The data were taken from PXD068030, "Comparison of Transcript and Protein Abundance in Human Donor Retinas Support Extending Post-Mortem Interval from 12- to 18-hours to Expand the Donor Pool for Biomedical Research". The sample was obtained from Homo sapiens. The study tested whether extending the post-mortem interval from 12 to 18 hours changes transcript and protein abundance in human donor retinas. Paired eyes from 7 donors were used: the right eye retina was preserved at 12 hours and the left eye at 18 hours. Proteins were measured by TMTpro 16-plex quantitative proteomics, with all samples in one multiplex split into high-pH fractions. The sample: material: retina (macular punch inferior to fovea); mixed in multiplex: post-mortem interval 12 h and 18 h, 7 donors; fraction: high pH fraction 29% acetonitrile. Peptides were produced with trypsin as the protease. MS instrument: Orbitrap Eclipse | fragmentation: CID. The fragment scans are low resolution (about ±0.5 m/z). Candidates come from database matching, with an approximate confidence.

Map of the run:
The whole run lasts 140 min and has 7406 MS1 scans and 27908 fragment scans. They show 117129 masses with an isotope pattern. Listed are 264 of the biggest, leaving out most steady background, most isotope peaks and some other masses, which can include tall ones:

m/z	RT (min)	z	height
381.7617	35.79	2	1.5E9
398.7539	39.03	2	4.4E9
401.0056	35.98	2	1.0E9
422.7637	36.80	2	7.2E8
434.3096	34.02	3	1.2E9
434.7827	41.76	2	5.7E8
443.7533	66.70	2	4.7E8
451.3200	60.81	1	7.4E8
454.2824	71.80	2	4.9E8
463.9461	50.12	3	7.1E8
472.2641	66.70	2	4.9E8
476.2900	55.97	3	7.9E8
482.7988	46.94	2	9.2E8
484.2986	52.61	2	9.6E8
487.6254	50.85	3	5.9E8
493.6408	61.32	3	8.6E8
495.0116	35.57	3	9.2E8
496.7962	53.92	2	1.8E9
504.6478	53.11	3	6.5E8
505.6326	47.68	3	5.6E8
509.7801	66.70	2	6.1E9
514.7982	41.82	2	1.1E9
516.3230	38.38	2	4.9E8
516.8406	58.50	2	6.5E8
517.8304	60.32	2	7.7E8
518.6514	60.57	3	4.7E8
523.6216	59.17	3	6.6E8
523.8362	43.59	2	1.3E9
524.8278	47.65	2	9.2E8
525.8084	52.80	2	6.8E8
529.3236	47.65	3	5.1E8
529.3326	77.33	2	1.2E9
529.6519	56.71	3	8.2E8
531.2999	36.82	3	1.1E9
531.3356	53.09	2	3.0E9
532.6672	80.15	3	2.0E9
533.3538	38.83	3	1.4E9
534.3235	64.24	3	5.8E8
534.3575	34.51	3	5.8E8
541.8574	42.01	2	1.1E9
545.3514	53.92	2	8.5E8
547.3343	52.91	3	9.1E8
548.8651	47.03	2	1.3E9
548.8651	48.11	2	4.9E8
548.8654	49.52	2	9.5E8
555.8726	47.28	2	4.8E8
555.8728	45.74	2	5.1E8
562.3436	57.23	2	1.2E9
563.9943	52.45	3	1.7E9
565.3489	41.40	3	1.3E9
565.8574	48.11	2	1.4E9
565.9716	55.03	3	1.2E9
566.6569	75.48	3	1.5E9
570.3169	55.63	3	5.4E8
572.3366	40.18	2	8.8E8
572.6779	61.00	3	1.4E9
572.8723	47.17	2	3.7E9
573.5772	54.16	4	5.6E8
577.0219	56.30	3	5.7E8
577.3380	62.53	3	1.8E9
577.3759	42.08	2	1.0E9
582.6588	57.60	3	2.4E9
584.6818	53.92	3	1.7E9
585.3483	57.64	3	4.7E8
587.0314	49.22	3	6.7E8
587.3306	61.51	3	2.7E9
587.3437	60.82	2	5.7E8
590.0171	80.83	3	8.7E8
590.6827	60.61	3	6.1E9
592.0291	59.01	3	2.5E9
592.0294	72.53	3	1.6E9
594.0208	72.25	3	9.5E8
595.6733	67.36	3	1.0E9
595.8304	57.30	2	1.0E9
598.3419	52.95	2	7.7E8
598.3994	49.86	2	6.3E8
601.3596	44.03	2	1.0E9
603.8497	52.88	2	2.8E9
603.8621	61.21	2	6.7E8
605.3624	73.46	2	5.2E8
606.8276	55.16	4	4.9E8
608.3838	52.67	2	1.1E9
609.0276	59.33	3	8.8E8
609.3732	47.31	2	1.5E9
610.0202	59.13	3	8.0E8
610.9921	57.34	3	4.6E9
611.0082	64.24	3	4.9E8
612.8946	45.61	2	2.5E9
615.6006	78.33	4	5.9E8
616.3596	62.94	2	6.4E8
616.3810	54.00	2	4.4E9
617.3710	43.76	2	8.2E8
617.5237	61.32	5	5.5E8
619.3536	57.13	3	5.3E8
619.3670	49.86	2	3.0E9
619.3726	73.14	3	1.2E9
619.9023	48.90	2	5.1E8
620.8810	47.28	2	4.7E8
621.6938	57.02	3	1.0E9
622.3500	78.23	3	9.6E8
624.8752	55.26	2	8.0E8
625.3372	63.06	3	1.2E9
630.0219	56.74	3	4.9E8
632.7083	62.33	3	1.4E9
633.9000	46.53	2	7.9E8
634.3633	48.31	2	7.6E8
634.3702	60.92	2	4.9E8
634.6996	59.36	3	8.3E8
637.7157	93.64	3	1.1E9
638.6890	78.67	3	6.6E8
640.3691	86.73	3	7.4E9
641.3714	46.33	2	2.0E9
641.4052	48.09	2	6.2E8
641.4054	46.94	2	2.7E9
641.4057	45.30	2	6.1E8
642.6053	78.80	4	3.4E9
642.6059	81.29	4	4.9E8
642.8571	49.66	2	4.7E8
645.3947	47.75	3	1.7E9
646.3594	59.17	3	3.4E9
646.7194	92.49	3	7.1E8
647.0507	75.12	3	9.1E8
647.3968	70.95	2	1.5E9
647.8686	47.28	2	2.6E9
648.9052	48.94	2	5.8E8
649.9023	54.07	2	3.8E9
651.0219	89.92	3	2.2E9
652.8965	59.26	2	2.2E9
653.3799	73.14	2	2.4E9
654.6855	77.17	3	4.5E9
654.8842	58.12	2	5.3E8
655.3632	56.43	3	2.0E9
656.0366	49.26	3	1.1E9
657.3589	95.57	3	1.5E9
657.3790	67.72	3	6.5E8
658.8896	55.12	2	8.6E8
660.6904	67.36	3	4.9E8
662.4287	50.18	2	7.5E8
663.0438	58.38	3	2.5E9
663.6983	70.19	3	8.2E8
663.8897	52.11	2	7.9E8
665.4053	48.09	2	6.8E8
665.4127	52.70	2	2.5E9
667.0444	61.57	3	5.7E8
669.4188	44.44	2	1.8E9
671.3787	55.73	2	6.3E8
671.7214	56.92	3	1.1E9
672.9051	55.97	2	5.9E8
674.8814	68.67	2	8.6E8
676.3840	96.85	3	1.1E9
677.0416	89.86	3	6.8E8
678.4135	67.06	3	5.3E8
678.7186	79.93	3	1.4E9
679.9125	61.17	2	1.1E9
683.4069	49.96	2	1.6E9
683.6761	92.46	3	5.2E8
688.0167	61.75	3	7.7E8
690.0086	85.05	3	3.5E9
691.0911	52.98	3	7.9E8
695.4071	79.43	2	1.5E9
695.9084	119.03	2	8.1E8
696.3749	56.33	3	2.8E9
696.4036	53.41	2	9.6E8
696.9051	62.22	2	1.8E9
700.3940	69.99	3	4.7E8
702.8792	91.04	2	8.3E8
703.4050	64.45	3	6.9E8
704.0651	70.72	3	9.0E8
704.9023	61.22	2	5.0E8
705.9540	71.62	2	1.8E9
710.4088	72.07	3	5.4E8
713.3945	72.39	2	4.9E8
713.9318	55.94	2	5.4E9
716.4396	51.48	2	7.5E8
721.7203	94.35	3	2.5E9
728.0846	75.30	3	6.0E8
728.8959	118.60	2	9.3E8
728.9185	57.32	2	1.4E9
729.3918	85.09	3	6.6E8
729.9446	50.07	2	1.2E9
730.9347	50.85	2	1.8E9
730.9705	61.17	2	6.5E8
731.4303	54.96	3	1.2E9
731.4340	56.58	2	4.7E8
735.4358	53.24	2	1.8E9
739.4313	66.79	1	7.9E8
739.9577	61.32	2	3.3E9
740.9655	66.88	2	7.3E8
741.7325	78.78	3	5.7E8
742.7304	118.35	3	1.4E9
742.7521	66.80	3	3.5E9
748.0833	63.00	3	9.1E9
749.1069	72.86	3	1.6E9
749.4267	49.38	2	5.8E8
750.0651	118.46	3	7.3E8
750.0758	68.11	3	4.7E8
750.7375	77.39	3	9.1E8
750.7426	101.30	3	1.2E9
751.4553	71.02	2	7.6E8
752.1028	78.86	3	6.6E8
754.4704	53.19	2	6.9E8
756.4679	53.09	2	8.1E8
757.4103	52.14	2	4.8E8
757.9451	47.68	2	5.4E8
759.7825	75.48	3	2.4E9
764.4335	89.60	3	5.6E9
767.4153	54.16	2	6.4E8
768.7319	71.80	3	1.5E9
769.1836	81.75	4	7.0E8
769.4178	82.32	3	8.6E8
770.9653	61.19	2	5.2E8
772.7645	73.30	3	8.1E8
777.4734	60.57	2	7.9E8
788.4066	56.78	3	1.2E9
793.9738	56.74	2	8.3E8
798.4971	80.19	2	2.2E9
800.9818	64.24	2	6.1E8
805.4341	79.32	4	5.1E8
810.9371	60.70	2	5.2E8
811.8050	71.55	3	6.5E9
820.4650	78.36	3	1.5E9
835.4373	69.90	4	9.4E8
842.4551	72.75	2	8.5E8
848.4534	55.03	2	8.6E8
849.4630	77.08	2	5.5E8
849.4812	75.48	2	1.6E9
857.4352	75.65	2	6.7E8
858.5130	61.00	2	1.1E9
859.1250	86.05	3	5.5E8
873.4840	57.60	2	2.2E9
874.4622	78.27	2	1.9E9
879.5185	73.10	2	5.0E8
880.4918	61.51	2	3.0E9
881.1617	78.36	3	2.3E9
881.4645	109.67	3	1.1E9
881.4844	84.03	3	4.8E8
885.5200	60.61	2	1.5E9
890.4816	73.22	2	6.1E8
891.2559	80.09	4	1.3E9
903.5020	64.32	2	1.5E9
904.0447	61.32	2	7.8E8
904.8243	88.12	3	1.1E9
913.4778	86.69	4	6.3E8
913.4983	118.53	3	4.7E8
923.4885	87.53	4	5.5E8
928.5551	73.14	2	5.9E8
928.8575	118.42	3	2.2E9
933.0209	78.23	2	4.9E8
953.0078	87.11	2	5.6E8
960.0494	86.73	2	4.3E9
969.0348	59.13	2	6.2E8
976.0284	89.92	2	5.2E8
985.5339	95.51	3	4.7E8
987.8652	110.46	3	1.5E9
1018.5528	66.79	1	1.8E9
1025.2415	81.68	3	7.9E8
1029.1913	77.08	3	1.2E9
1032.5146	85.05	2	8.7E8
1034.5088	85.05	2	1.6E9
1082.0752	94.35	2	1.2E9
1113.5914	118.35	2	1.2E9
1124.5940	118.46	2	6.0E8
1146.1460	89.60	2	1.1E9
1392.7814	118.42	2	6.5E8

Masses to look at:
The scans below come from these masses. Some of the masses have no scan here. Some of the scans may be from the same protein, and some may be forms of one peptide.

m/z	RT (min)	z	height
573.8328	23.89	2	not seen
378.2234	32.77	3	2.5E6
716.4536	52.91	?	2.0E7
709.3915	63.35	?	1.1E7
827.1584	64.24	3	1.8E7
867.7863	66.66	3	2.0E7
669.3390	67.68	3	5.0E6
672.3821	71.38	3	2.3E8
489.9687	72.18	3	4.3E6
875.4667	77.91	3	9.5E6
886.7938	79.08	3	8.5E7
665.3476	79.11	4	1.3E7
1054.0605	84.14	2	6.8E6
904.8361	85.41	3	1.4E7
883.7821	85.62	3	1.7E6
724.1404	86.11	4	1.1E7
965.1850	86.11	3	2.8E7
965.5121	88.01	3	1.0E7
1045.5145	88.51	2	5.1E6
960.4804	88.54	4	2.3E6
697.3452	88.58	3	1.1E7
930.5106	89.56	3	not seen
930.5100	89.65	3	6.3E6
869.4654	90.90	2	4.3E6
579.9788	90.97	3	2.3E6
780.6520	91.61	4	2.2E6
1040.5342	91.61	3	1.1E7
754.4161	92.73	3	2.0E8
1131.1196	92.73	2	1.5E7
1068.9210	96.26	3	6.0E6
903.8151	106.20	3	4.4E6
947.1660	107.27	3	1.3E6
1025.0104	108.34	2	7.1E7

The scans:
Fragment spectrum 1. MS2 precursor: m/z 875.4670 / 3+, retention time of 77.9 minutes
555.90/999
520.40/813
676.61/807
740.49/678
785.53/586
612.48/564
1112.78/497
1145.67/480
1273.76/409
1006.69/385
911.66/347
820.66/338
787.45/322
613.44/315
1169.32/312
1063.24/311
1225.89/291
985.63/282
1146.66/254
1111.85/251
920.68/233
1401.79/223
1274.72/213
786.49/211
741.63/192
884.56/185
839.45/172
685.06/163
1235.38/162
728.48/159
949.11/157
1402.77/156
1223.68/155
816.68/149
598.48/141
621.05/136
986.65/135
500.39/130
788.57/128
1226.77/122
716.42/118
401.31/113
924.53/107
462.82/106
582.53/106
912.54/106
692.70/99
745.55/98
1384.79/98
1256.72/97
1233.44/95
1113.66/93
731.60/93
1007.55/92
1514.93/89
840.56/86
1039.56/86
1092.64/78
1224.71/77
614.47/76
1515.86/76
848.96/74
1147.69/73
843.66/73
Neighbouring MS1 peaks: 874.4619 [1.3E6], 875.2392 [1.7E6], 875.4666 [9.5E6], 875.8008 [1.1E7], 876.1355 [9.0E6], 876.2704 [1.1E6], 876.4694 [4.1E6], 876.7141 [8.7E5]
ID: [+304.2071]-TYFAHDALQQC[+57.0215]TVGDIVLLR
Confidence in the match: secure
Source protein: Small ribosomal subunit protein uS17m (MRPS17, Q9Y2R5)
Matched peaks:
401.31 → y3
500.39 → y4
613.44 → y5
728.48 → y6
785.53 → y7
884.56 → y8
985.63 → y9
1145.67 → y10
1273.76 → y11
1401.79 → y12
1514.93 → y13
716.42 → b3
787.45 → b4
924.53 → b5
462.82 → b5++
1039.56 → b6
520.40 → b6++
555.90 → b7++
1223.68 → b8
612.48 → b8++
676.61 → b9++
740.49 → b10++
820.66 → b11++
920.68 → b13++
949.11 → b14++
1006.69 → b15++
1063.24 → b16++
1112.78 → b17++
1169.32 → b18++
1225.89 → b19++
1256.72 → y11-NH3
1384.79 → y12-NH3
1092.64 → b7-H2O
731.60 → b10-H2O++
911.66 → b13-H2O++
614.47 → y5 isotope
786.49 → y7 isotope
788.57 → b4 isotope
986.65 → y9 isotope
1146.66 → y10 isotope
1224.71 → b8 isotope
1274.72 → y11 isotope
1402.77 → y12 isotope
1515.86 → y13 isotope

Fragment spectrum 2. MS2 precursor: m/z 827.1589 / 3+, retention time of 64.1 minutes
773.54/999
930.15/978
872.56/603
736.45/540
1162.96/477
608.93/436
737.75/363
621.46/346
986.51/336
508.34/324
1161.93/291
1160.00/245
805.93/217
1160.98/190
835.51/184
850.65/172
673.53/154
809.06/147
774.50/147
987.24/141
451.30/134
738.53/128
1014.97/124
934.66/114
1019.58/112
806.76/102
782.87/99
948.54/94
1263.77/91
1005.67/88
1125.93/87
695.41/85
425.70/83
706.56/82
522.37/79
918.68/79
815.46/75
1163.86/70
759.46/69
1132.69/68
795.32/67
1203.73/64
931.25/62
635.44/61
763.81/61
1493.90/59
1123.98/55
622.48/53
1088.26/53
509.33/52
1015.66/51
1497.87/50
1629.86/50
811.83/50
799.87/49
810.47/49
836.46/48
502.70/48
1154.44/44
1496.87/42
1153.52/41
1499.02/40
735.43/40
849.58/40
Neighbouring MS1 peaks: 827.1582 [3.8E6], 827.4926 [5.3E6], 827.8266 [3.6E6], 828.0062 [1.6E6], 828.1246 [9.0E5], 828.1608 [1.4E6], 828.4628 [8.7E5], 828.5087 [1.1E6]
ID: [+304.2071]-K[+304.2071]LPGPDEEAVVDLGK[+304.2071]
Confidence in the match: secure
Source protein: Sodium bicarbonate cotransporter 3 (SLC4A7, Q9Y6M7)
Matched peaks:
451.30 → y1
508.34 → y2
621.46 → y3
736.45 → y4
835.51 → y5
934.66 → y6
1005.67 → y7
1263.77 → y9
1629.86 → y13
815.46 → y13++
850.65 → b2
425.70 → b2++
608.93 → b6++
673.53 → b7++
773.54 → b9++
930.15 → b12++
986.51 → b13++
1014.97 → b14++
509.33 → y2 isotope
622.48 → y3 isotope
836.46 → y5 isotope

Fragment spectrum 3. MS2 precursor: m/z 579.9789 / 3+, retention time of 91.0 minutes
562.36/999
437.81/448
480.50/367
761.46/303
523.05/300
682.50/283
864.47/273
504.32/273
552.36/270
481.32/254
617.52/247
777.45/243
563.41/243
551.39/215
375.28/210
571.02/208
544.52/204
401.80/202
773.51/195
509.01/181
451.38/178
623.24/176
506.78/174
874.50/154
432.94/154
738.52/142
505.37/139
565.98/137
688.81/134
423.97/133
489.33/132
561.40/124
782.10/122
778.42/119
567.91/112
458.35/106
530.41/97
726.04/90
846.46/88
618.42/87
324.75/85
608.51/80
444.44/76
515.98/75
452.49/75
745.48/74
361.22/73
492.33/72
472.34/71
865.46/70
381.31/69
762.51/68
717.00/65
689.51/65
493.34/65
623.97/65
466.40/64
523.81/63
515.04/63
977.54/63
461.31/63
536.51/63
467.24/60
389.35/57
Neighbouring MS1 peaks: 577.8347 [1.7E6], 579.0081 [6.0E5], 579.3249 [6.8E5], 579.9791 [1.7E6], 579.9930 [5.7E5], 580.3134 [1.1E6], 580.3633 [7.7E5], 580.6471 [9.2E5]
ID: [+304.2071]-DMPLLSC[+57.0215]LESLR
Confidence in the match: secure
Source protein: Protein diaphanous homolog 1 (DIAPH1, O60610)
Matched peaks:
375.28 → y3
504.32 → y4
617.52 → y5
777.45 → y6
389.35 → y6++
864.47 → y7
432.94 → y7++
977.54 → y8
489.33 → y8++
551.39 → b2
761.46 → b4
874.50 → b5
437.81 → b5++
561.40 → b7++
682.50 → b9++
726.04 → b10++
480.50 → y8-H2O++
472.34 → b6-H2O++
552.36 → b7-H2O++
717.00 → b10-H2O++
773.51 → b11-H2O++
846.46 → y7-H2O or a5
618.42 → y5 isotope
762.51 → b4 isotope
778.42 → y6 isotope
865.46 → y7 isotope

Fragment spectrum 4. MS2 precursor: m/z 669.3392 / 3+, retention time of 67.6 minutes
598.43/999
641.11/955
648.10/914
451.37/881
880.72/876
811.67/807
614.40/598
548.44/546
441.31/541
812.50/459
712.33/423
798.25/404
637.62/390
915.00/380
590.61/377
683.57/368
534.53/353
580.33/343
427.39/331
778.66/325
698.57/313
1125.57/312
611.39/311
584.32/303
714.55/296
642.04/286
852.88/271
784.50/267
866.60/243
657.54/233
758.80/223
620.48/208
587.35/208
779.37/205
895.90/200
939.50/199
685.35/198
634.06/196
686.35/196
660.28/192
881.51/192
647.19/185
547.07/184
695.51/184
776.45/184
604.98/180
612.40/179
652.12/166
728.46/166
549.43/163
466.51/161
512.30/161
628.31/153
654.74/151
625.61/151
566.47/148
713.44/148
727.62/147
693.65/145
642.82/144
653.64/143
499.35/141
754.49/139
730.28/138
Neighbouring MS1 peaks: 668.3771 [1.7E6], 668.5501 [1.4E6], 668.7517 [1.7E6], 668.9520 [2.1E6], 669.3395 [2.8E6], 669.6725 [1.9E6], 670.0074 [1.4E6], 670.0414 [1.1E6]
ID: [+304.2071]-GGDGTSMWADLC[+57.0215]K[+304.2071]
Confidence in the match: probable
Source protein: Complement C1q-like protein 2 (C1QL2, Q7Z5L3) (or a close relative)
Matched peaks:
451.37 → y1
611.39 → y2
614.40 → y7++
779.37 → b6
584.32 → b9++
698.57 → b11++
778.66 → b12++

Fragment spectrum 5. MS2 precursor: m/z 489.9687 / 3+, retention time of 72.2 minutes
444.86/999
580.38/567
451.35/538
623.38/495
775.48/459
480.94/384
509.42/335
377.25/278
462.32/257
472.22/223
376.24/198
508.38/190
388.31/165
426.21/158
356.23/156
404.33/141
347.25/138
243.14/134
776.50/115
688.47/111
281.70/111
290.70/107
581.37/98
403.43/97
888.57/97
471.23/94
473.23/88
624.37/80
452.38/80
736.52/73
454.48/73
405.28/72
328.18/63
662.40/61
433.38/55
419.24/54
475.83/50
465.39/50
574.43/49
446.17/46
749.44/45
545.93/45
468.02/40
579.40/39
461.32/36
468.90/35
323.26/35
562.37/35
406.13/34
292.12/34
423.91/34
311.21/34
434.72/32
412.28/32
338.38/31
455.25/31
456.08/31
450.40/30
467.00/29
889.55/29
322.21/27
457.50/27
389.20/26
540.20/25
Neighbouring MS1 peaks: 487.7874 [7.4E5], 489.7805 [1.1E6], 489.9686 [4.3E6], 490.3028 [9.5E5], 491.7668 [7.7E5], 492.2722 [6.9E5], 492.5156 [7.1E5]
ID: none found

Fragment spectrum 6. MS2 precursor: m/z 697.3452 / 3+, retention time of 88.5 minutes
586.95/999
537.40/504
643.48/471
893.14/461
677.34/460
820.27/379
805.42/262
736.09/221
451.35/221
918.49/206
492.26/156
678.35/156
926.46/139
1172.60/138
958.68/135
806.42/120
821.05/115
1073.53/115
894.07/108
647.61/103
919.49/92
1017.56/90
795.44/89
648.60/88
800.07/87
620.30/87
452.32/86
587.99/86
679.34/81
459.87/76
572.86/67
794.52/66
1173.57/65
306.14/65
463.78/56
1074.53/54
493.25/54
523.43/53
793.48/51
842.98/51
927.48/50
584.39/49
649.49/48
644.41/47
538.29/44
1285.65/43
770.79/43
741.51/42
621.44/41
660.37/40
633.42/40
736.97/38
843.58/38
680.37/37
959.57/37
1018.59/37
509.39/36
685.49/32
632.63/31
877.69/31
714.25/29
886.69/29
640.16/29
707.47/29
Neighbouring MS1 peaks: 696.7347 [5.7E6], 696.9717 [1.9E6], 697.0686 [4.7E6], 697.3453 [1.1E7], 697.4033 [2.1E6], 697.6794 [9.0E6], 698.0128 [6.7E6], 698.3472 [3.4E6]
ID: [+304.2071]-IDDM[+15.9949]MFVLQGQWMR
Confidence in the match: probable
Other possibilities: [+304.2071]-IDDMM[+15.9949]FVLQGQWMR [outside chance]
Source protein: Cytochrome b-c1 complex subunit 1, mitochondrial (UQCRC1, P31930)
Matched peaks (first sequence):
306.14 → y2
492.26 → y3
620.30 → y4
677.34 → y5
805.42 → y6
918.49 → y7
459.87 → y7++
1017.56 → y8
509.39 → y8++
795.44 → b4
926.46 → b5
1073.53 → b6
537.40 → b6++
1172.60 → b7
586.95 → b7++
1285.65 → b8
643.48 → b8++
707.47 → b9++
736.09 → b10++
800.07 → b11++
893.14 → b12++
958.68 → b13++
660.37 → y5-NH3
493.25 → y3 isotope
621.44 → y4 isotope
678.35 → y5 isotope
806.42 → y6 isotope
919.49 → y7 isotope
927.48 → b5 isotope
1018.59 → y8 isotope
1074.53 → b6 isotope
1173.57 → b7 isotope

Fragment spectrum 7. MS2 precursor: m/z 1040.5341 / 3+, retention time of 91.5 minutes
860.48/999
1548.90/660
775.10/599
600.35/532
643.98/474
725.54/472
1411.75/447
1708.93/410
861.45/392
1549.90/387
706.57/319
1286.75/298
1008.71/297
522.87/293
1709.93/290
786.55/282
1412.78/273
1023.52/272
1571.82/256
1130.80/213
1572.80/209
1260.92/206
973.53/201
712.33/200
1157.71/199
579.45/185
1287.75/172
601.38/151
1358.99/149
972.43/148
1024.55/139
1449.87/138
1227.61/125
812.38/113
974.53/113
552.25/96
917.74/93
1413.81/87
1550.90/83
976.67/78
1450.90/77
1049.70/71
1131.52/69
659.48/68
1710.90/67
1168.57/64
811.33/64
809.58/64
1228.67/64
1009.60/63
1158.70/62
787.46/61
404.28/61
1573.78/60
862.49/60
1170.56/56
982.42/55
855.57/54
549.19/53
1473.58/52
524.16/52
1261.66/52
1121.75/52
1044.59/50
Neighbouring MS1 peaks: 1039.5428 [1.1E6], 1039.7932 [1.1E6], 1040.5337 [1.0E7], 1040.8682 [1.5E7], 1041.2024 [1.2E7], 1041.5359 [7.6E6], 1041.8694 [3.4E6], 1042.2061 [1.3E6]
ID: [+304.2071]-LLQEGQALEYVC[+57.0215]PSGFYPYPVQTR
Confidence in the match: secure
Source protein: Complement factor B (CFB, P00751)
Matched peaks:
404.28 → y3
600.35 → y5
860.48 → y7
1023.52 → y8
1227.61 → y10
1411.75 → y12
706.57 → y12++
1571.82 → y13
786.55 → y13++
917.74 → y15++
659.48 → b3
973.53 → b6
1044.59 → b7
522.87 → b7++
1157.71 → b8
579.45 → b8++
1286.75 → b9
643.98 → b9++
1449.87 → b10
725.54 → b10++
1548.90 → b11
775.10 → b11++
1708.93 → b12
1130.80 → b17++
1260.92 → b19++
1358.99 → b21++
1121.75 → b17-H2O++
601.38 → y5 isotope
861.45 → y7 isotope
974.53 → b6 isotope
1024.55 → y8 isotope
1158.70 → b8 isotope
1228.67 → y10 isotope
1287.75 → b9 isotope
1412.78 → y12 isotope
1450.90 → b10 isotope
1549.90 → b11 isotope
1572.80 → y13 isotope
1709.93 → b12 isotope

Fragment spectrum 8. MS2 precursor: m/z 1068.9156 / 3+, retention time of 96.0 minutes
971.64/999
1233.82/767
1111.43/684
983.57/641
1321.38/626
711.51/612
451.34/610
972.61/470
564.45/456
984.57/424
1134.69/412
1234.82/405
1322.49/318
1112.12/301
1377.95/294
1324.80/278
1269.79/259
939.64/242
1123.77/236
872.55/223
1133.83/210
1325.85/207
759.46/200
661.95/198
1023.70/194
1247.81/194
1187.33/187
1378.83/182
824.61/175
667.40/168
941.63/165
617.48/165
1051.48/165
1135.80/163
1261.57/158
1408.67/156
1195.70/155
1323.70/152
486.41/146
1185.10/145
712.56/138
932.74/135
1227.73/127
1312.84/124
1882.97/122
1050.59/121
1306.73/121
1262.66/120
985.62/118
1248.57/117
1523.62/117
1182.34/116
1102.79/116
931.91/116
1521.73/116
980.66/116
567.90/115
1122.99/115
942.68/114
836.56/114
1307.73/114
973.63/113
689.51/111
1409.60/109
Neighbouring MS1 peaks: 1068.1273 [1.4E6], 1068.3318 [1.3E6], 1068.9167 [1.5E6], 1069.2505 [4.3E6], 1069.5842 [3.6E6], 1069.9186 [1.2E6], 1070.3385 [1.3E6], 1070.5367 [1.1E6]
ID: [+304.2071]-AAQLALVYVSQDSTEEQQDLFLK[+304.2071]
Confidence in the match: secure
Source protein: Nucleoredoxin-like protein 1 (NXNL1, Q96CM4)
Matched peaks:
451.34 → y1
564.45 → y2
711.51 → y3
824.61 → y4
939.64 → y5
1195.70 → y7
1324.80 → y8
759.46 → b5
872.55 → b6
971.64 → b7
486.41 → b7++
1134.69 → b8
567.90 → b8++
1233.82 → b9
617.48 → b9++
1133.83 → b18++
1247.81 → b20++
1321.38 → b21++
1377.95 → b22++
1050.59 → y6-NH3
1182.34 → b19-H2O++
1306.73 → y8-H2O or y20-H2O++
712.56 → y3 isotope
972.61 → b7 isotope
1135.80 → b8 isotope
1234.82 → b9 isotope
1325.85 → y8 isotope

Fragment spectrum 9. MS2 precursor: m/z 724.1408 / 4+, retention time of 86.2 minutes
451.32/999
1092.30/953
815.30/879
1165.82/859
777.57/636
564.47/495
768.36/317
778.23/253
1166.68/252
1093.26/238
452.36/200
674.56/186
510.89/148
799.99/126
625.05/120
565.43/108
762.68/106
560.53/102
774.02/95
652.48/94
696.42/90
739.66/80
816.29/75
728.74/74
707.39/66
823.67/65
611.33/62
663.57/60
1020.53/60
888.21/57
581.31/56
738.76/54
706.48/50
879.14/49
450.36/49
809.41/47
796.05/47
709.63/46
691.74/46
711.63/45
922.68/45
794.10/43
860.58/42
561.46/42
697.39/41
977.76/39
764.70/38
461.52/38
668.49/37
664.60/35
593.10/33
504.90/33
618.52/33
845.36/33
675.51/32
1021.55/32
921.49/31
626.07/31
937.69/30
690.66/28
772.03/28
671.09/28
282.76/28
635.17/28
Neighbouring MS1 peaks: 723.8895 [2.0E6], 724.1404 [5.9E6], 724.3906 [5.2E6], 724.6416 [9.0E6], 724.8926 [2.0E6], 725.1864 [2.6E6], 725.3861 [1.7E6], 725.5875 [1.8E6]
ID: [+304.2071]-LYPWGVVEVENPEHNDFLK[+304.2071]
Confidence in the match: secure
Source protein: Septin-2 (SEPTIN2, Q15019)
Matched peaks:
451.32 → y1
564.47 → y2
711.63 → y3
709.63 → y9++
774.02 → y10++
823.67 → y11++
888.21 → y12++
937.69 → y13++
581.31 → b2
921.49 → b5
1020.53 → b6
560.53 → b7++
625.05 → b8++
674.56 → b9++
796.05 → b11++
1092.30 → b16++
1165.82 → b17++
510.89 → b6++ or y10-NH3+++
652.48 → y8++ or y14-H2O+++
452.36 → y1 isotope
565.43 → y2 isotope
1021.55 → b6 isotope

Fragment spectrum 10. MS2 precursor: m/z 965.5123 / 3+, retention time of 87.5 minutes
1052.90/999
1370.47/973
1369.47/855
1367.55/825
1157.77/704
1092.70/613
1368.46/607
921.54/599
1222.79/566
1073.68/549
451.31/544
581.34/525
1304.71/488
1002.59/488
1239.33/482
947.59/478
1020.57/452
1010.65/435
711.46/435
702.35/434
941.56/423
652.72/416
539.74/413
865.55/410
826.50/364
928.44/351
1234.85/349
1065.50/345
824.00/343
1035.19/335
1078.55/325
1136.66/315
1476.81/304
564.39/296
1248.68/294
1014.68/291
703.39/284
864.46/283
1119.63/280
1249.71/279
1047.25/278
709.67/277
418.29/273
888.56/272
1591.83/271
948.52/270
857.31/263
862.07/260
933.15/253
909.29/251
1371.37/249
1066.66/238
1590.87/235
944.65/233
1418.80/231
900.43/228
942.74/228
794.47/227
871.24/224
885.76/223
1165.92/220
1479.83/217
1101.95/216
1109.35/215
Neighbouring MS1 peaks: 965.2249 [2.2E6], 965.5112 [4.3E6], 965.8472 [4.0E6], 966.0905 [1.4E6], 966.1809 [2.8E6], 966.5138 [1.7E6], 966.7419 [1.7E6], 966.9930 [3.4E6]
Against scan 9, the neutral mass is about 0.98 Da heavier. Recurring here: scan 9's b16++, b17++, y1, y2, y3, y9++, y11++ and y12++.
ID: [+304.2071]-LYPWGVVEVENPEHN[+0.9840]DFLK[+304.2071]
Confidence in the match: secure
Source protein: Septin-2 (SEPTIN2, Q15019)
Matched peaks:
451.31 → y1
564.39 → y2
711.46 → y3
826.50 → y4
941.56 → y5
1078.55 → y6
1304.71 → y8
1418.80 → y9
709.67 → y9++
824.00 → y11++
888.56 → y12++
1109.35 → y16++
1157.77 → y17++
1239.33 → y18++
418.29 → b1
581.34 → b2
864.46 → b4
921.54 → b5
1020.57 → b6
1119.63 → b7
1248.68 → b8
1476.81 → b10
1590.87 → b11
909.29 → b13++
1035.19 → b15++
1092.70 → b16++
1165.92 → b17++
1222.79 → b18++
1002.59 → b6-H2O
900.43 → b13-H2O++ or b13-NH3++
942.74 → y5 isotope
1249.71 → b8 isotope
1591.83 → b11 isotope

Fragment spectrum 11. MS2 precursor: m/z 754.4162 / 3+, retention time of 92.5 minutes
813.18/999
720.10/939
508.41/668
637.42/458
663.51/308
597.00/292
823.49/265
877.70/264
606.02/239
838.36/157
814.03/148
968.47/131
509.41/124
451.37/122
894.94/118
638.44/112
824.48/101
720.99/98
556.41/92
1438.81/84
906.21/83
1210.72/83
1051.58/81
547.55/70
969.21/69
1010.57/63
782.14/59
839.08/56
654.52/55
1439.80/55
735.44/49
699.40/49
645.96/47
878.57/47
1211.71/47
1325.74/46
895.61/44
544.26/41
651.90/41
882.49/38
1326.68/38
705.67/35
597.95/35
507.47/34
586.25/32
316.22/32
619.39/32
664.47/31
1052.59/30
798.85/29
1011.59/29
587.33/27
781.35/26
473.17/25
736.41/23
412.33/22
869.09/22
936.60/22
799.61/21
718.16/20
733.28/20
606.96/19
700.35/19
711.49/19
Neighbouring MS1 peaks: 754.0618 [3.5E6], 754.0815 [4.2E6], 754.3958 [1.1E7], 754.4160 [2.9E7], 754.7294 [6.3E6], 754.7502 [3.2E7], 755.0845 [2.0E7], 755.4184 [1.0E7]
ID: [+304.2071]-TTDIFQTVDLWEGK[+304.2071]
Confidence in the match: secure
Source protein: Transgelin-2 (TAGLN2, P37802) (or a close relative)
Matched peaks:
451.37 → y1
508.41 → y2
637.42 → y3
823.49 → y4
412.33 → y4++
936.60 → y5
1051.58 → y6
507.47 → b2
735.44 → b4
882.49 → b5
1010.57 → b6
556.41 → b7++
1210.72 → b8
606.02 → b8++
1325.74 → b9
663.51 → b9++
1438.81 → b10
720.10 → b10++
813.18 → b11++
877.70 → b12++
906.21 → b13++
619.39 → y3-H2O
597.00 → b8-H2O++
654.52 → b9-H2O++
509.41 → y2 isotope
638.44 → y3 isotope
736.41 → b4 isotope
824.48 → y4 isotope
1011.59 → b6 isotope
1052.59 → y6 isotope
1211.71 → b8 isotope
1326.68 → b9 isotope
1439.80 → b10 isotope

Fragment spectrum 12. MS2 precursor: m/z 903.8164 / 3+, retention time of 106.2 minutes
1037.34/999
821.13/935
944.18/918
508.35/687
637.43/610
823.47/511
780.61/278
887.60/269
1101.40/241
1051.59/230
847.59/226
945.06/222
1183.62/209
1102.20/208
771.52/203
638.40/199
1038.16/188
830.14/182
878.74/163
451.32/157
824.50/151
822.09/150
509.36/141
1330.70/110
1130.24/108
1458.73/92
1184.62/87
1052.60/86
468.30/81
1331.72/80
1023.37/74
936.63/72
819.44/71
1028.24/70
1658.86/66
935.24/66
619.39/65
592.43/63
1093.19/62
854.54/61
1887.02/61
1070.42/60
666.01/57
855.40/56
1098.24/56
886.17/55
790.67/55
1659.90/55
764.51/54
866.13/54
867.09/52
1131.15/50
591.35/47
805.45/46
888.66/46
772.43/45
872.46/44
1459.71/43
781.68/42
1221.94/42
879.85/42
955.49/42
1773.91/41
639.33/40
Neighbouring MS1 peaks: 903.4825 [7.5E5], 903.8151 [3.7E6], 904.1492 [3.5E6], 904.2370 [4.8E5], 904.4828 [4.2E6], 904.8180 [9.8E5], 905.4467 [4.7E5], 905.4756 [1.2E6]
Against scan 11, this peptide measures about 448.20 Da heavier. The peaks in common include scan 11's y1, y2, y3, y4, y5 and y6. Moved by the same mass, divided by the ion's charge: that scan's b2 to 955.49 (b6 here), b4 to 1183.62 (b8 here), b5 to 1330.70 (b9 here), b6 to 1458.73 (b10 here), b7++ to 780.61 (b11++ here).
ID: [+304.2071]-YGIN[+0.9840]TTDIFQTVDLWEGK[+304.2071]
Confidence in the match: probable
Source protein: Transgelin-2 (TAGLN2, P37802)
Matched peaks:
451.32 → y1
508.35 → y2
637.43 → y3
823.47 → y4
936.63 → y5
1051.59 → y6
468.30 → b1
854.54 → b5
955.49 → b6
1070.42 → b7
1183.62 → b8
1330.70 → b9
666.01 → b9++
1458.73 → b10
780.61 → b11++
1658.86 → b12
830.14 → b12++
1773.91 → b13
887.60 → b13++
1887.02 → b14
944.18 → b14++
1037.34 → b15++
1101.40 → b16++
1130.24 → b17++
619.39 → y3-H2O
805.45 → y4-H2O
771.52 → b11-H2O++
878.74 → b13-H2O++
509.36 → y2 isotope
824.50 → y4 isotope
1052.60 → y6 isotope
1184.62 → b8 isotope
1331.72 → b9 isotope
1459.71 → b10 isotope
1659.90 → b12 isotope

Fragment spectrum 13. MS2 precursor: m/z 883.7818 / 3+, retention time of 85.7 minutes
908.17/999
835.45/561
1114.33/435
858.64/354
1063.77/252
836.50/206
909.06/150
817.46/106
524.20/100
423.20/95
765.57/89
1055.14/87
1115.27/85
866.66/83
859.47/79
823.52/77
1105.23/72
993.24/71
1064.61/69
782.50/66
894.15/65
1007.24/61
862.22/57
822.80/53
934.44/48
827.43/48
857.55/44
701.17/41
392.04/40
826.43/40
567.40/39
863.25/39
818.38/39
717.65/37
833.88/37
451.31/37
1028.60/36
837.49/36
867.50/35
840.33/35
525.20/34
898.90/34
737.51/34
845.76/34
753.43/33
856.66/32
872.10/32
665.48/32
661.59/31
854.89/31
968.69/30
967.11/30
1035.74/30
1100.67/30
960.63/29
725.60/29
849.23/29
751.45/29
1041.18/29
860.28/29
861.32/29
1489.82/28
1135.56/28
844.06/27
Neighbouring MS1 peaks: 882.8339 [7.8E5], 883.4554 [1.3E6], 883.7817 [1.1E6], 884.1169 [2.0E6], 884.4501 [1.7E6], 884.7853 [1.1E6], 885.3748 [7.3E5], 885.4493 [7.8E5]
ID: [+304.2071]-HLGGIPWTYAEDAVPTLTPC[+47.9847]R
Confidence in the match: probable
Source protein: Cytochrome b-c1 complex subunit 1, mitochondrial (UQCRC1, P31930)
Matched peaks:
423.20 → y3
524.20 → y4
835.45 → y7
782.50 → b5
665.48 → b9++
765.57 → b11++
858.64 → b13++
908.17 → b14++
1007.24 → b16++
1063.77 → b17++
1114.33 → b18++
817.46 → y7-H2O
525.20 → y4 isotope
836.50 → y7 isotope

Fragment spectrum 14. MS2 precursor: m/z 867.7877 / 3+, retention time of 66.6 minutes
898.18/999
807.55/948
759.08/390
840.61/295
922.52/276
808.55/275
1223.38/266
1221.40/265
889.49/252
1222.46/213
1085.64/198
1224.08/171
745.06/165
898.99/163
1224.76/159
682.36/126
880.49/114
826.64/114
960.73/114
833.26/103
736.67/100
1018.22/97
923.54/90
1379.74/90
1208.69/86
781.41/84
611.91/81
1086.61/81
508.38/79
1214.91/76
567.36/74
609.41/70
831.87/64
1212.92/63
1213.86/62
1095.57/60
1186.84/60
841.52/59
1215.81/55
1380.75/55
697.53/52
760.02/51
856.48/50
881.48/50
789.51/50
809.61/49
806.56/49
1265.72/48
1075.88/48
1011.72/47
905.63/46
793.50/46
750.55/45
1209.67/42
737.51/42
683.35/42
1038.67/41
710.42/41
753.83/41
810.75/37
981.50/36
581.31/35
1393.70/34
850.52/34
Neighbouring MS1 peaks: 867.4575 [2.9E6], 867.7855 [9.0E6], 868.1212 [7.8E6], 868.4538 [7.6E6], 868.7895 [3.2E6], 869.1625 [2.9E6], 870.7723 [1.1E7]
ID: [+304.2071]-FDDVVTNLGNHYDPTTGK[+304.2071]
Confidence in the match: secure
Source protein: Complement C1q-like protein 2 (C1QL2, Q7Z5L3) (or a close relative)
Matched peaks:
508.38 → y2
609.41 → y3
710.42 → y4
807.55 → y5
922.52 → y6
1085.64 → y7
611.91 → y8++
1393.70 → y10
697.53 → y10++
753.83 → y11++
960.73 → y15++
1018.22 → y16++
567.36 → b2
682.36 → b3
781.41 → b4
880.49 → b5
981.50 → b6
1095.57 → b7
1208.69 → b8
1265.72 → b9
1379.74 → b10
759.08 → b11++
840.61 → b12++
898.18 → b13++
789.51 → y5-H2O
745.06 → y11-H2O++
683.35 → b3 isotope
808.55 → y5 isotope
881.48 → b5 isotope
923.54 → y6 isotope
1086.61 → y7 isotope
1209.67 → b8 isotope
1380.75 → b10 isotope

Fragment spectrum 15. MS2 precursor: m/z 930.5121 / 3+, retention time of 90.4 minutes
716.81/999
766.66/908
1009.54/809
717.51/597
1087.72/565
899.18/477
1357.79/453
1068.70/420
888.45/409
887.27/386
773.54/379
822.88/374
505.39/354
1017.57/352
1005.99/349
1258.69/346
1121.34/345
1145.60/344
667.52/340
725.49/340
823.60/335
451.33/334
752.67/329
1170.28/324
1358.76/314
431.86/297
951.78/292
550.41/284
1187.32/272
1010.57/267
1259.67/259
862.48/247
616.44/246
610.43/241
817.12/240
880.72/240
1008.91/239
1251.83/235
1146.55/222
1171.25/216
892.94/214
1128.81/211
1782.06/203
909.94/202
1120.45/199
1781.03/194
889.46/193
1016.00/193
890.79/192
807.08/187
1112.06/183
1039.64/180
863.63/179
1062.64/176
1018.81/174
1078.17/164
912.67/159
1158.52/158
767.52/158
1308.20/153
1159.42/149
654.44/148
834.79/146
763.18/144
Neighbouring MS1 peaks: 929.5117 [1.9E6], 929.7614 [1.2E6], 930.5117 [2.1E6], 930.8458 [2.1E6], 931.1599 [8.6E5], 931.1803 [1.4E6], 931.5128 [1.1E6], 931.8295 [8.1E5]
ID: [+304.2071]-SVYAHFPINVVIQEN[+0.9840]GSLVEIR
Confidence in the match: favoured
Source protein: Large ribosomal subunit protein uL6 (RPL9, P32969), if the peptide is right
Matched peaks:
773.54 → y7
888.45 → y8
1017.57 → y9
1145.60 → y10
1258.69 → y11
1357.79 → y12
1781.03 → y16
1068.70 → y19++
654.44 → b3
725.49 → b4
862.48 → b5
431.86 → b5++
1009.54 → b6
505.39 → b6++
610.43 → b8++
667.52 → b9++
716.81 → b10++
766.66 → b11++
822.88 → b12++
887.27 → b13++
951.78 → b14++
1008.91 → b15++
1187.32 → b19++
1251.83 → b20++
1308.20 → b21++
1128.81 → b18-H2O++
889.46 → y8 isotope
1010.57 → b6 isotope
1146.55 → y10 isotope
1259.67 → y11 isotope
1358.76 → y12 isotope
1782.06 → y16 isotope

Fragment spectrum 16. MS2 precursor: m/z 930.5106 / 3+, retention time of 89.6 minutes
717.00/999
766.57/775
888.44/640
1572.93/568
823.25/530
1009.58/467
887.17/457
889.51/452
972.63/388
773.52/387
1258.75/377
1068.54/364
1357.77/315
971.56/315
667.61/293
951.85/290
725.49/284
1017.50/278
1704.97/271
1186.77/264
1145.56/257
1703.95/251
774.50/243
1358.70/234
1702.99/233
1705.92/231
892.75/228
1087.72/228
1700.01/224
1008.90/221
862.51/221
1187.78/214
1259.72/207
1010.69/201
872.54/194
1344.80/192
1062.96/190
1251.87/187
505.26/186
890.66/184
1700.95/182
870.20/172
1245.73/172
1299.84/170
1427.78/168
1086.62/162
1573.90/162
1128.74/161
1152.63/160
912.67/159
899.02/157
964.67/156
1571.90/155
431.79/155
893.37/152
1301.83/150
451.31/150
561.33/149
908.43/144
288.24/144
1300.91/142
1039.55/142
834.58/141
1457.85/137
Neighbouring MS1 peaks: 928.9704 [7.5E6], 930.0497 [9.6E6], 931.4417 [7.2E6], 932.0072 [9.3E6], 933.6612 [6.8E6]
ID: [+304.2071]-SVYAHFPINVVIQEN[+0.9840]GSLVEIR
Confidence in the match: probable
Source protein: Large ribosomal subunit protein uL6 (RPL9, P32969)
Matched peaks:
288.24 → y2
773.52 → y7
888.44 → y8
1017.50 → y9
1145.56 → y10
1258.75 → y11
1357.77 → y12
964.67 → y17++
1068.54 → y19++
725.49 → b4
862.51 → b5
431.79 → b5++
1009.58 → b6
505.26 → b6++
667.61 → b9++
717.00 → b10++
766.57 → b11++
823.25 → b12++
887.17 → b13++
951.85 → b14++
1251.87 → b20++
1128.74 → b18-H2O++
774.50 → y7 isotope
889.51 → y8 isotope
1010.69 → b6 isotope
1259.72 → y11 isotope
1358.70 → y12 isotope

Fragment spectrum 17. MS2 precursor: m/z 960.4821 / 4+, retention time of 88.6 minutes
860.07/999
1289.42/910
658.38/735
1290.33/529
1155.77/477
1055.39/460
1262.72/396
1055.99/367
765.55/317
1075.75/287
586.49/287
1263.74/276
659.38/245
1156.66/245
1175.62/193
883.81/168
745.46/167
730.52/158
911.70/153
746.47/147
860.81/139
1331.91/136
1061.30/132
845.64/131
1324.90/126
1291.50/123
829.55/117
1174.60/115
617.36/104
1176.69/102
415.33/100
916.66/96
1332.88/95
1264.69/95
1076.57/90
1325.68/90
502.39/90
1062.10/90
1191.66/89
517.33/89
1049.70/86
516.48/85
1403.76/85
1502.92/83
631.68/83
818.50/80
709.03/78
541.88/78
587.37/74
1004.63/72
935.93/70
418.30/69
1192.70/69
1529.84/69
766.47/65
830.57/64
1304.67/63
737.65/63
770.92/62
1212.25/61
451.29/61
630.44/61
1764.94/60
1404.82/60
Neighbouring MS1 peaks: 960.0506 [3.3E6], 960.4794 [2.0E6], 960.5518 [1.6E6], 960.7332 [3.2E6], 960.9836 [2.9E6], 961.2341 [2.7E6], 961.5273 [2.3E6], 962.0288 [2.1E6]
ID: [+304.2071]-ALGALVDSC[+57.0215]APGLC[+57.0215]PDWDSWDASK[+304.2071]PVTN[+0.9840]AR
Confidence in the match: favoured
Source protein: Filamin-A (FLNA, P21333), if the peptide is right
Matched peaks:
658.38 → y6
1075.75 → y16++
1155.77 → y17++
770.92 → y17+++
1212.25 → y18++
1289.42 → y20++
860.07 → y20+++
1324.90 → y21++
883.81 → y21+++
617.36 → b4
730.52 → b5
829.55 → b6
415.33 → b6++
516.48 → b8++
1191.66 → b9
1262.72 → b10
709.03 → b12++
1529.84 → b13
765.55 → b13++
845.64 → b14++
1331.91 → b22++
916.66 → a7
659.38 → y6 isotope
830.57 → b6 isotope
1192.70 → b9 isotope
1263.74 → b10 isotope

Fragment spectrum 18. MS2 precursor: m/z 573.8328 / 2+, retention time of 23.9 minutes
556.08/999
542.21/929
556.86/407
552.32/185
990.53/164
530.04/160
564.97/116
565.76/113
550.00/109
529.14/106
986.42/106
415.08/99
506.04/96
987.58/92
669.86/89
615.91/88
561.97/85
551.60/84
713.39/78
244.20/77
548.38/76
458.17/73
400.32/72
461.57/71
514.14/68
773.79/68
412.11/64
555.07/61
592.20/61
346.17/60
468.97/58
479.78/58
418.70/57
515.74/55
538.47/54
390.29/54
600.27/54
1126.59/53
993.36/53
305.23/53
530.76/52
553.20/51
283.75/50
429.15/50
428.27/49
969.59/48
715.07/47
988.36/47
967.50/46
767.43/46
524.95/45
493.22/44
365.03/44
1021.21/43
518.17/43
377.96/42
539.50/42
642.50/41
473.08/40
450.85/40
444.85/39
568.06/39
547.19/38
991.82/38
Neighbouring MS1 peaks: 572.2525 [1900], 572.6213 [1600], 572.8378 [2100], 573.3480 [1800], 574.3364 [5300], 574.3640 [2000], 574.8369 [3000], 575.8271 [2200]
ID: no reliable match

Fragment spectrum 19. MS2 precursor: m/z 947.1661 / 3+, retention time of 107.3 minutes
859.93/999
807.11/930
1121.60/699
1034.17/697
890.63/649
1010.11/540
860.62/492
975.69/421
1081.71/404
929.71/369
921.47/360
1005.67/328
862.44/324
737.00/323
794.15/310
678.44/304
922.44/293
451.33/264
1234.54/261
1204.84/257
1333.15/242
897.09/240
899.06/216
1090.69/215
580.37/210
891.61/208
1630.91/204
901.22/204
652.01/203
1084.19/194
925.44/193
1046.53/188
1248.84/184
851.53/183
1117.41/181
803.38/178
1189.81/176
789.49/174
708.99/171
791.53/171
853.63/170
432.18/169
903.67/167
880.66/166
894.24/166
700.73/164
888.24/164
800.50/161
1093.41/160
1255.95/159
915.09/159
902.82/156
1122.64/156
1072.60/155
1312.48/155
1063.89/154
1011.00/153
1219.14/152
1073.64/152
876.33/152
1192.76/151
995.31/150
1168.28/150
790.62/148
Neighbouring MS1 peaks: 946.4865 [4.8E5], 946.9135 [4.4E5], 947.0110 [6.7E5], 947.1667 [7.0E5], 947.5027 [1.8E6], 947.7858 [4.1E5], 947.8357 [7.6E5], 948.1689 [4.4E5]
ID: [+304.2071]-IFLLVDENGDGQLSLNEFVEGAR
Confidence in the match: secure
Source protein: Guanylyl cyclase-activating protein 2 (GUCA1B, Q9UMX6)
Matched peaks:
432.18 → y4
921.47 → y8
1121.60 → y10
1234.54 → y11
853.63 → y16++
975.69 → y18++
791.53 → b4
890.63 → b5
1005.67 → b6
1248.84 → b8
803.38 → b12++
859.93 → b13++
903.67 → b14++
1204.84 → b19++
1333.15 → b22++
789.49 → y7-H2O
678.44 → b3 or y6
1072.60 → b17-H2O++ or y20-H2O++
1081.71 → y20++ or b17++
891.61 → b5 isotope
1122.64 → y10 isotope

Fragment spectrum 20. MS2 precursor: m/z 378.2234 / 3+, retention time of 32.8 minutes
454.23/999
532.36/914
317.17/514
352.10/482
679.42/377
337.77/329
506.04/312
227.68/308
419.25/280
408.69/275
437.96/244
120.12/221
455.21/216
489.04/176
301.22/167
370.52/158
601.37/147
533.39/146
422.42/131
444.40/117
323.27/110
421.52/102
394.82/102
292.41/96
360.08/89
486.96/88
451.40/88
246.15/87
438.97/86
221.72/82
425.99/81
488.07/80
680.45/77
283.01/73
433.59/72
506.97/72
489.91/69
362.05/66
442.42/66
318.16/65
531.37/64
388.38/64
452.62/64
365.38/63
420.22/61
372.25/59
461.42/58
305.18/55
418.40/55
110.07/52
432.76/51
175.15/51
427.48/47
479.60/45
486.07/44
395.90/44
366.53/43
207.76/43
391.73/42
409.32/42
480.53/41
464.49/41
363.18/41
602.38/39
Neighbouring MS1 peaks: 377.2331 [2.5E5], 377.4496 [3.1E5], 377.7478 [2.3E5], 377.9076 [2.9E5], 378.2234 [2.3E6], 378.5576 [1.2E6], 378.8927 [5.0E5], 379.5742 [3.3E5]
ID: [+304.2071]-NIFHAAR
Confidence in the match: secure
Source protein: Atlastin-1 (ATL1, Q8WXF7)
Matched peaks:
175.15 → y1
246.15 → y2
317.17 → y3
454.23 → y4
227.68 → y4++
601.37 → y5
301.22 → y5++
419.25 → b1
532.36 → b2
679.42 → b3
408.69 → b4++
444.40 → b5++
110.07 → Imm-H
120.12 → Imm-F
420.22 → b1 isotope
455.21 → y4 isotope
533.39 → b2 isotope
602.38 → y5 isotope
680.45 → b3 isotope

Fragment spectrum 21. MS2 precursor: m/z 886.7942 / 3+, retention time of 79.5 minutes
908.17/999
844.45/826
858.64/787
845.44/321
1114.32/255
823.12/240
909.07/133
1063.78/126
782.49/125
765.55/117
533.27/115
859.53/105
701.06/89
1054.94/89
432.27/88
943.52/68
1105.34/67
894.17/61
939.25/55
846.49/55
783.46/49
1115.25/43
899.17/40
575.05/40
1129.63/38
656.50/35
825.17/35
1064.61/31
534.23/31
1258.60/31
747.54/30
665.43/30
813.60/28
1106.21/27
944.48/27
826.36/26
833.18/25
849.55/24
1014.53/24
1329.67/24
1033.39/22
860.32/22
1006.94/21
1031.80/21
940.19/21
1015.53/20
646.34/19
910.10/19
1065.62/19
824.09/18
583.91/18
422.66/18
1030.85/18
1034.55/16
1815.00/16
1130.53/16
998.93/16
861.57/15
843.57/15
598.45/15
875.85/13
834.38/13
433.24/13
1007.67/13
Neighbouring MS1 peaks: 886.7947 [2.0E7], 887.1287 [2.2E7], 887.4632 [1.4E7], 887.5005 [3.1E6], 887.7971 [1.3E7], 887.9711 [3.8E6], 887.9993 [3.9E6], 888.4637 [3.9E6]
Relative to scan 13, the neutral mass is about 9.04 Da heavier. Shared peaks include that scan's b5, b11++, b13++, b14++, b16++, b17++ and b18++. Moved by the same mass: that scan's y3 to 432.27, y4 to 533.27, y7 to 844.45.
ID: [+304.2071]-HLGGIPWTYAEDAVPTLTPC[+57.0215]R
Confidence in the match: secure
Source protein: Cytochrome b-c1 complex subunit 1, mitochondrial (UQCRC1, P31930)
Matched peaks:
432.27 → y3
533.27 → y4
646.34 → y5
747.54 → y6
844.45 → y7
943.52 → y8
1014.53 → y9
1129.63 → y10
1258.60 → y11
939.25 → y16++
782.49 → b5
701.06 → b10++
765.55 → b11++
823.12 → b12++
858.64 → b13++
1815.00 → b14
908.17 → b14++
1006.94 → b16++
1063.78 → b17++
1114.32 → b18++
849.55 → b13-H2O++
899.17 → b14-H2O++
1105.34 → b18-H2O++
1054.94 → b17-H2O++ or b17-NH3++
433.24 → y3 isotope
534.23 → y4 isotope
783.46 → b5 isotope
845.44 → y7 isotope
944.48 → y8 isotope
1130.53 → y10 isotope

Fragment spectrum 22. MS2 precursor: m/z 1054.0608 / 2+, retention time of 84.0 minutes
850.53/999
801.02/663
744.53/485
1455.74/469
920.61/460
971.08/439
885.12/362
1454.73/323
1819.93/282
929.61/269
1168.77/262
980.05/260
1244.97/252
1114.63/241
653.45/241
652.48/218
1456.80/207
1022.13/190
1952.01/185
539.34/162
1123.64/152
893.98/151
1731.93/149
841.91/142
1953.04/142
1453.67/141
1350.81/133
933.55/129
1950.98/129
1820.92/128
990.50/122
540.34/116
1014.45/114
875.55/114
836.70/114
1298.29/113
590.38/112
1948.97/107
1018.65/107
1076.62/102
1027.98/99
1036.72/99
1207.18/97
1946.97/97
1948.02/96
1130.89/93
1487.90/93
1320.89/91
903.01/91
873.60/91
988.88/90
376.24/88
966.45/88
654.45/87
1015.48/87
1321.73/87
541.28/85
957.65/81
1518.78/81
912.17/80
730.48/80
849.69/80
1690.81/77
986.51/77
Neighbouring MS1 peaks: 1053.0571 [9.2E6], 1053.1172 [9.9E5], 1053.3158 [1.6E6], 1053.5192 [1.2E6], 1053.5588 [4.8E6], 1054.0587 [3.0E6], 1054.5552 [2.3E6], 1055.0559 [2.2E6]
ID: unidentified

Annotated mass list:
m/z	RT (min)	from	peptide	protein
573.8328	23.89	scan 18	unlabelled	-
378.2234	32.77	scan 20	[+304.2071]-NIFHAAR	ATL1
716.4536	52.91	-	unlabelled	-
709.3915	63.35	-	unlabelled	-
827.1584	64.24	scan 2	[+304.2071]-K[+304.2071]LPGPDEEAVVDLGK[+304.2071]	SLC4A7
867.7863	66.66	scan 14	[+304.2071]-FDDVVTNLGNHYDPTTGK[+304.2071]	C1QL2 (or a close relative)
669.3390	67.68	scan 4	[+304.2071]-GGDGTSMWADLC[+57.0215]K[+304.2071]	C1QL2 (or a close relative)
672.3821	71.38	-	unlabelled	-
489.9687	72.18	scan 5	unlabelled	-
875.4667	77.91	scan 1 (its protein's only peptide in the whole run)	[+304.2071]-TYFAHDALQQC[+57.0215]TVGDIVLLR	MRPS17 (rests on one peptide)
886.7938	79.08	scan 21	[+304.2071]-HLGGIPWTYAEDAVPTLTPC[+57.0215]R	UQCRC1
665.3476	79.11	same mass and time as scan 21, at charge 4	[+304.2071]-HLGGIPWTYAEDAVPTLTPC[+57.0215]R	UQCRC1
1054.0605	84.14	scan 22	unlabelled	-
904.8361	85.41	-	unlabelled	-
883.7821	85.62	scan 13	[+304.2071]-HLGGIPWTYAEDAVPTLTPC[+47.9847]R	UQCRC1
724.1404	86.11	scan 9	[+304.2071]-LYPWGVVEVENPEHNDFLK[+304.2071]	SEPTIN2
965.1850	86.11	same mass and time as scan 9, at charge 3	[+304.2071]-LYPWGVVEVENPEHNDFLK[+304.2071]	SEPTIN2
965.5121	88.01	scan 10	[+304.2071]-LYPWGVVEVENPEHN[+0.9840]DFLK[+304.2071]	SEPTIN2
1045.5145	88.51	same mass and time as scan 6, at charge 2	[+304.2071]-IDDM[+15.9949]MFVLQGQWMR (site uncertain)	UQCRC1
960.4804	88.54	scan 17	[+304.2071]-ALGALVDSC[+57.0215]APGLC[+57.0215]PDWDSWDASK[+304.2071]PVTN[+0.9840]AR (uncertain)	FLNA, if the peptide is right
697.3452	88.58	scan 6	[+304.2071]-IDDM[+15.9949]MFVLQGQWMR (site uncertain)	UQCRC1
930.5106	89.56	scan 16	[+304.2071]-SVYAHFPINVVIQEN[+0.9840]GSLVEIR	RPL9
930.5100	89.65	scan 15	[+304.2071]-SVYAHFPINVVIQEN[+0.9840]GSLVEIR (uncertain)	RPL9, if the peptide is right
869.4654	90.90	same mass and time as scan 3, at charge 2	[+304.2071]-DMPLLSC[+57.0215]LESLR	DIAPH1
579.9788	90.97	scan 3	[+304.2071]-DMPLLSC[+57.0215]LESLR	DIAPH1
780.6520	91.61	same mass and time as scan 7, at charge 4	[+304.2071]-LLQEGQALEYVC[+57.0215]PSGFYPYPVQTR	CFB
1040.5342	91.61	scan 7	[+304.2071]-LLQEGQALEYVC[+57.0215]PSGFYPYPVQTR	CFB
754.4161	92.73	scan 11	[+304.2071]-TTDIFQTVDLWEGK[+304.2071]	TAGLN2 (or a close relative)
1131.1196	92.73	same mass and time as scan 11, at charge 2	[+304.2071]-TTDIFQTVDLWEGK[+304.2071]	TAGLN2 (or a close relative)
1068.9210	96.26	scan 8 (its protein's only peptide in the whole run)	[+304.2071]-AAQLALVYVSQDSTEEQQDLFLK[+304.2071]	NXNL1 (rests on one peptide)
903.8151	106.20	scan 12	[+304.2071]-YGIN[+0.9840]TTDIFQTVDLWEGK[+304.2071]	TAGLN2
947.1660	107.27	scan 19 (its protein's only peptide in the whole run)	[+304.2071]-IFLLVDENGDGQLSLNEFVEGAR	GUCA1B (rests on one peptide)
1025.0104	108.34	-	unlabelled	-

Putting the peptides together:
- Scans 4 and 14: 2 peptides of Complement C1q-like protein 2 (C1QL2, Q7Z5L3). These scans cover residues 177-194 and 213-225 of its 287 residues. Each could also come from a close relative.
- Scans 6, 13 and 21: 2 peptides of Cytochrome b-c1 complex subunit 1, mitochondrial (UQCRC1, P31930). These scans cover residues 249-269 and 365-378 of its 480 residues.
- Scans 11 and 12: 2 peptides of Transgelin-2 (TAGLN2, P37802). These scans cover residues 103-120 of its 199 residues. 1 of the peptides could also come from a close relative.